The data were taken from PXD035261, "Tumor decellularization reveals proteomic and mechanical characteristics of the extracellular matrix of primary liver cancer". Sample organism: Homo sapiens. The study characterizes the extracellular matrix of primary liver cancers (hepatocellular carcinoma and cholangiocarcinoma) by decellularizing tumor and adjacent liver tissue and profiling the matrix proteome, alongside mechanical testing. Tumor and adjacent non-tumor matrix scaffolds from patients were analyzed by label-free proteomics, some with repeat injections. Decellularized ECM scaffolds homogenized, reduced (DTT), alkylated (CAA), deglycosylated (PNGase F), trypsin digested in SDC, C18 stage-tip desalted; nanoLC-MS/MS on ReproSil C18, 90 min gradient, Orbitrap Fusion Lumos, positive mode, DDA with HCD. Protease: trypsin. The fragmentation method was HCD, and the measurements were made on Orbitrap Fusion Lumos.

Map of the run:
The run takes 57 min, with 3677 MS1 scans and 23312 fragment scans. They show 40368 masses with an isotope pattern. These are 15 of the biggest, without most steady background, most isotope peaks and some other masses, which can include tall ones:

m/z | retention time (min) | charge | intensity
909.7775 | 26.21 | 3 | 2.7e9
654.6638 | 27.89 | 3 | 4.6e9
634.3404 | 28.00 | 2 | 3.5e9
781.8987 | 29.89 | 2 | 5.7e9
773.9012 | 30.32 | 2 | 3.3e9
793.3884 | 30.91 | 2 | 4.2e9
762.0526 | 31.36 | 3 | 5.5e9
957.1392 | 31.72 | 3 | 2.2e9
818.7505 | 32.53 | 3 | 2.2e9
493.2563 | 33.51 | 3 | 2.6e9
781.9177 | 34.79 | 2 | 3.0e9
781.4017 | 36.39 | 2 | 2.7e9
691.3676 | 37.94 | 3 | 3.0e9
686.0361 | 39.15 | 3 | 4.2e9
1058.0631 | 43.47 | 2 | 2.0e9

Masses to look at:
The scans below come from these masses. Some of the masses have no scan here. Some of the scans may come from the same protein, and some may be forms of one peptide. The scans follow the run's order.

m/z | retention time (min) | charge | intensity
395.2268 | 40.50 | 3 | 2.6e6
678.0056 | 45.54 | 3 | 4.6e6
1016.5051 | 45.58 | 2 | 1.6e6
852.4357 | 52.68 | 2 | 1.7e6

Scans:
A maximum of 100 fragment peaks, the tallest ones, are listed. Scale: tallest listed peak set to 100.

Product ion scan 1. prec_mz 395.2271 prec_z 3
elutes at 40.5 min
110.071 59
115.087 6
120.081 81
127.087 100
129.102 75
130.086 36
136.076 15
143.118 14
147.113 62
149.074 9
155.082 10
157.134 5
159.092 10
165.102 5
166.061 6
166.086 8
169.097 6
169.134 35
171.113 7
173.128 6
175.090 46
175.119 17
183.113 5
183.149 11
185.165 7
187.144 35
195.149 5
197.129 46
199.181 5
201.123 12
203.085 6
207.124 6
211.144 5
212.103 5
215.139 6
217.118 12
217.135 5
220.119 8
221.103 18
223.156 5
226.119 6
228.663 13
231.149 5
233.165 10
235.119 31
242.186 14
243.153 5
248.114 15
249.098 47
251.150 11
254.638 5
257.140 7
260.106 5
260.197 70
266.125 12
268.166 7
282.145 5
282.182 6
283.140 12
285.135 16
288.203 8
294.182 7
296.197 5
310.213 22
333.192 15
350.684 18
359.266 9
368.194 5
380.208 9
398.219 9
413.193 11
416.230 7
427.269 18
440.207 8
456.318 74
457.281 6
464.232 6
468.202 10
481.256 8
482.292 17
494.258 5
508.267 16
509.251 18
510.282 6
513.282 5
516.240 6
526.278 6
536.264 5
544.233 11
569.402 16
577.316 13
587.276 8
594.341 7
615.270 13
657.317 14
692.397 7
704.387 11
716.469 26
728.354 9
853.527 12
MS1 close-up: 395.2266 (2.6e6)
Annotated peaks: 147.113 (y1 +K) | 260.197 (y2 +L) | 359.266 (y3 +V) | 456.318 (y4 +P) | 228.663 (y4++) | 569.402 (y5 +L) | 716.469 (y6 +F) | 853.527 (y7 +H) | 427.269 (y7++) | 203.085 (b2 +AM) | 468.202 (b4 +QH) | 615.270 (b5 +F) | 728.354 (b6 +L) | 129.102 (y1-H2O) | 130.086 (y1-NH3) | 242.186 (y2-H2O) | 510.282 (b9-H2O++) | 175.090 (a2) | 440.207 (a4) | 587.276 (a5) | 310.213 (int(LPV)) | 398.219 (int(HFL)) | 413.193 (int(QHF)) | 457.281 (int(FLPV)) | 526.278 (int(QHFL)) | 544.233 (int(MQHF)) | 110.071 (imm(H)) | 120.081 (imm(F))
Call: AMQHFLPVLK - secure
Protein: Importin-7 (IPO7, O95373)

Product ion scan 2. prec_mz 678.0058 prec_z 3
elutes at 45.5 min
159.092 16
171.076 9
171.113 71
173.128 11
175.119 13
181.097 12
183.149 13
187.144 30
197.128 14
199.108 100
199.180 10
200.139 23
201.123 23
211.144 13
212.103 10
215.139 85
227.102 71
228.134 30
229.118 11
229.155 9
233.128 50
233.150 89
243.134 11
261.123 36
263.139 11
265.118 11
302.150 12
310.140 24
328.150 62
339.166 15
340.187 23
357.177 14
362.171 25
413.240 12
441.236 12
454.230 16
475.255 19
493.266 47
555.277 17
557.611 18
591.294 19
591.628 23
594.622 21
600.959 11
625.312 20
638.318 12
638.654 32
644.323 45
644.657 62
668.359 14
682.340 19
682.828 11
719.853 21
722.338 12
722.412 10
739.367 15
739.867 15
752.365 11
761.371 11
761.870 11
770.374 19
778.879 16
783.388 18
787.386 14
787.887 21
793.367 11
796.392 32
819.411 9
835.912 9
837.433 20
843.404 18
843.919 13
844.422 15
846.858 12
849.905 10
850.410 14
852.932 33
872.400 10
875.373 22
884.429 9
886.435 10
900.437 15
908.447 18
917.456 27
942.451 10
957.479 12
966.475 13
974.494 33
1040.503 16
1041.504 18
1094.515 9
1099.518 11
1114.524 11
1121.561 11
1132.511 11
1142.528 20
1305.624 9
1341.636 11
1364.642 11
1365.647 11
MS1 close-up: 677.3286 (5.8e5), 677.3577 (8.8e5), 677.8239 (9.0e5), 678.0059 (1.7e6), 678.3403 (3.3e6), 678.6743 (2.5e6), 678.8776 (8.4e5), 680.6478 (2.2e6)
Annotated peaks: 233.150 (y2 +TI) | 493.266 (y4 +PY) | 722.412 (y6 +KT) | 837.433 (y7 +D) | 974.494 (y8 +H) | 1121.561 (y9 +F) | 625.312 (y10++ +Q) | 1364.642 (y11 +D) | 682.828 (y11++) | 739.367 (y12++ +L) | 796.392 (y13++ +N) | 852.932 (y14++ +L) | 917.456 (y15++ +E) | 644.323 (y16+++ +P) | 199.108 (b2 +TP) | 328.150 (b3 +E) | 441.236 (b4 +L) | 555.277 (b5 +N) | 668.359 (b6 +L) | 783.388 (b7 +D) | 719.853 (b12++) | 770.374 (b13++ +T) | 900.437 (b15++ +PY) | 215.139 (y2-H2O) | 475.255 (y4-H2O) | 787.386 (y13-H2O++) | 787.887 (y13-NH3++) | 843.919 (y14-H2O++) | 844.422 (y14-NH3++) | 908.447 (y15-H2O++) | 181.097 (b2-H2O) | 310.140 (b3-H2O) | 1040.503 (b9-H2O) | 761.371 (b13-H2O++) | 761.870 (b13-NH3++) | 942.451 (b16-NH3++) | 171.113 (a2) | 413.240 (a4) | 200.139 (int(LN-CO)) | 201.123 (int(LD-CO)) | 227.102 (int(PE)) | 228.134 (int(LN)) | 229.118 (int(LD)) | 233.128 (int(PY-CO)) | 243.134 (int(EL)) | 261.123 (int(PY)) | 265.118 (int(YT)) | 339.166 (int(ELN-H2O)) | 340.187 (int(PEL)) | 357.177 (int(ELN)) | 362.171 (int(TPY)) | 454.230 (int(PELN)) | 682.340 (int(PELNLD)) | 644.657 (y16+++ 13C) | 739.867 (y12++ 13C) | 1041.504 (b9-H2O 13C) | 1365.647 (y11 13C)
Call: TPELNLDQFHDKTPYTI - secure
Protein: Calnexin (CANX, P27824)

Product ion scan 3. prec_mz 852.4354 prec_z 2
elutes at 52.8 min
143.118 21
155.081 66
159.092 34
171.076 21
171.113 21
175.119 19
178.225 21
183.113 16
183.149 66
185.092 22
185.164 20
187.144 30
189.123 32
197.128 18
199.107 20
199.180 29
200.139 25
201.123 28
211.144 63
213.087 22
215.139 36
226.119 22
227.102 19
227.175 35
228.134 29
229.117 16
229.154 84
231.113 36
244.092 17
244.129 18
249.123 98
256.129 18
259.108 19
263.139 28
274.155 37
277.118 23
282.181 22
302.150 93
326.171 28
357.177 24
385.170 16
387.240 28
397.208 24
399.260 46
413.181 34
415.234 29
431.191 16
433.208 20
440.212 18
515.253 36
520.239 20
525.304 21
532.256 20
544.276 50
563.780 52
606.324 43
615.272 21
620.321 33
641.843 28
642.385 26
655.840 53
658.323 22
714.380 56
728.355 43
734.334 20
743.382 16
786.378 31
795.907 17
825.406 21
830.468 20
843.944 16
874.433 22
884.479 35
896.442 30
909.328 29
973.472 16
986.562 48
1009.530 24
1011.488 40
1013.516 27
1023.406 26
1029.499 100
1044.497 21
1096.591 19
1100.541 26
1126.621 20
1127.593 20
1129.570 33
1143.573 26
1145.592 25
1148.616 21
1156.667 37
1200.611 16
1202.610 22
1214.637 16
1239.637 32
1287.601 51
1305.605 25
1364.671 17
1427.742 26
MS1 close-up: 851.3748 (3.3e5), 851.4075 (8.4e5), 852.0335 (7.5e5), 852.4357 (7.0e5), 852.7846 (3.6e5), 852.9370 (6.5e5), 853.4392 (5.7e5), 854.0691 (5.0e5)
Annotated peaks: 189.123 (y2 +AV) | 399.260 (y4 +PL) | 642.385 (y6 +KD) | 884.479 (y8 +NQ) | 1013.516 (y9 +E) | 1126.621 (y10 +L) | 1427.742 (y13 +PGF) | 714.380 (y13++) | 277.118 (b2 +EF) | 431.191 (b4 +PG) | 1305.605 (b11) | 171.113 (y2-H2O) | 259.108 (b2-H2O) | 413.181 (b4-H2O) | 1287.601 (b11-H2O) | 249.123 (a2)
Call: EFPGFLENQKDPLAV - secure
Protein: Protein S100-A10 (S100A10, P60903)

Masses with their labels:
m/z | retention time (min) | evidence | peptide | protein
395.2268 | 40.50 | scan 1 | AMQHFLPVLK | IPO7
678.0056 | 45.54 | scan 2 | TPELNLDQFHDKTPYTI | CANX
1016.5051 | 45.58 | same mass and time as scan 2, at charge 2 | TPELNLDQFHDKTPYTI | CANX
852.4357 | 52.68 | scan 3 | EFPGFLENQKDPLAV | S100A10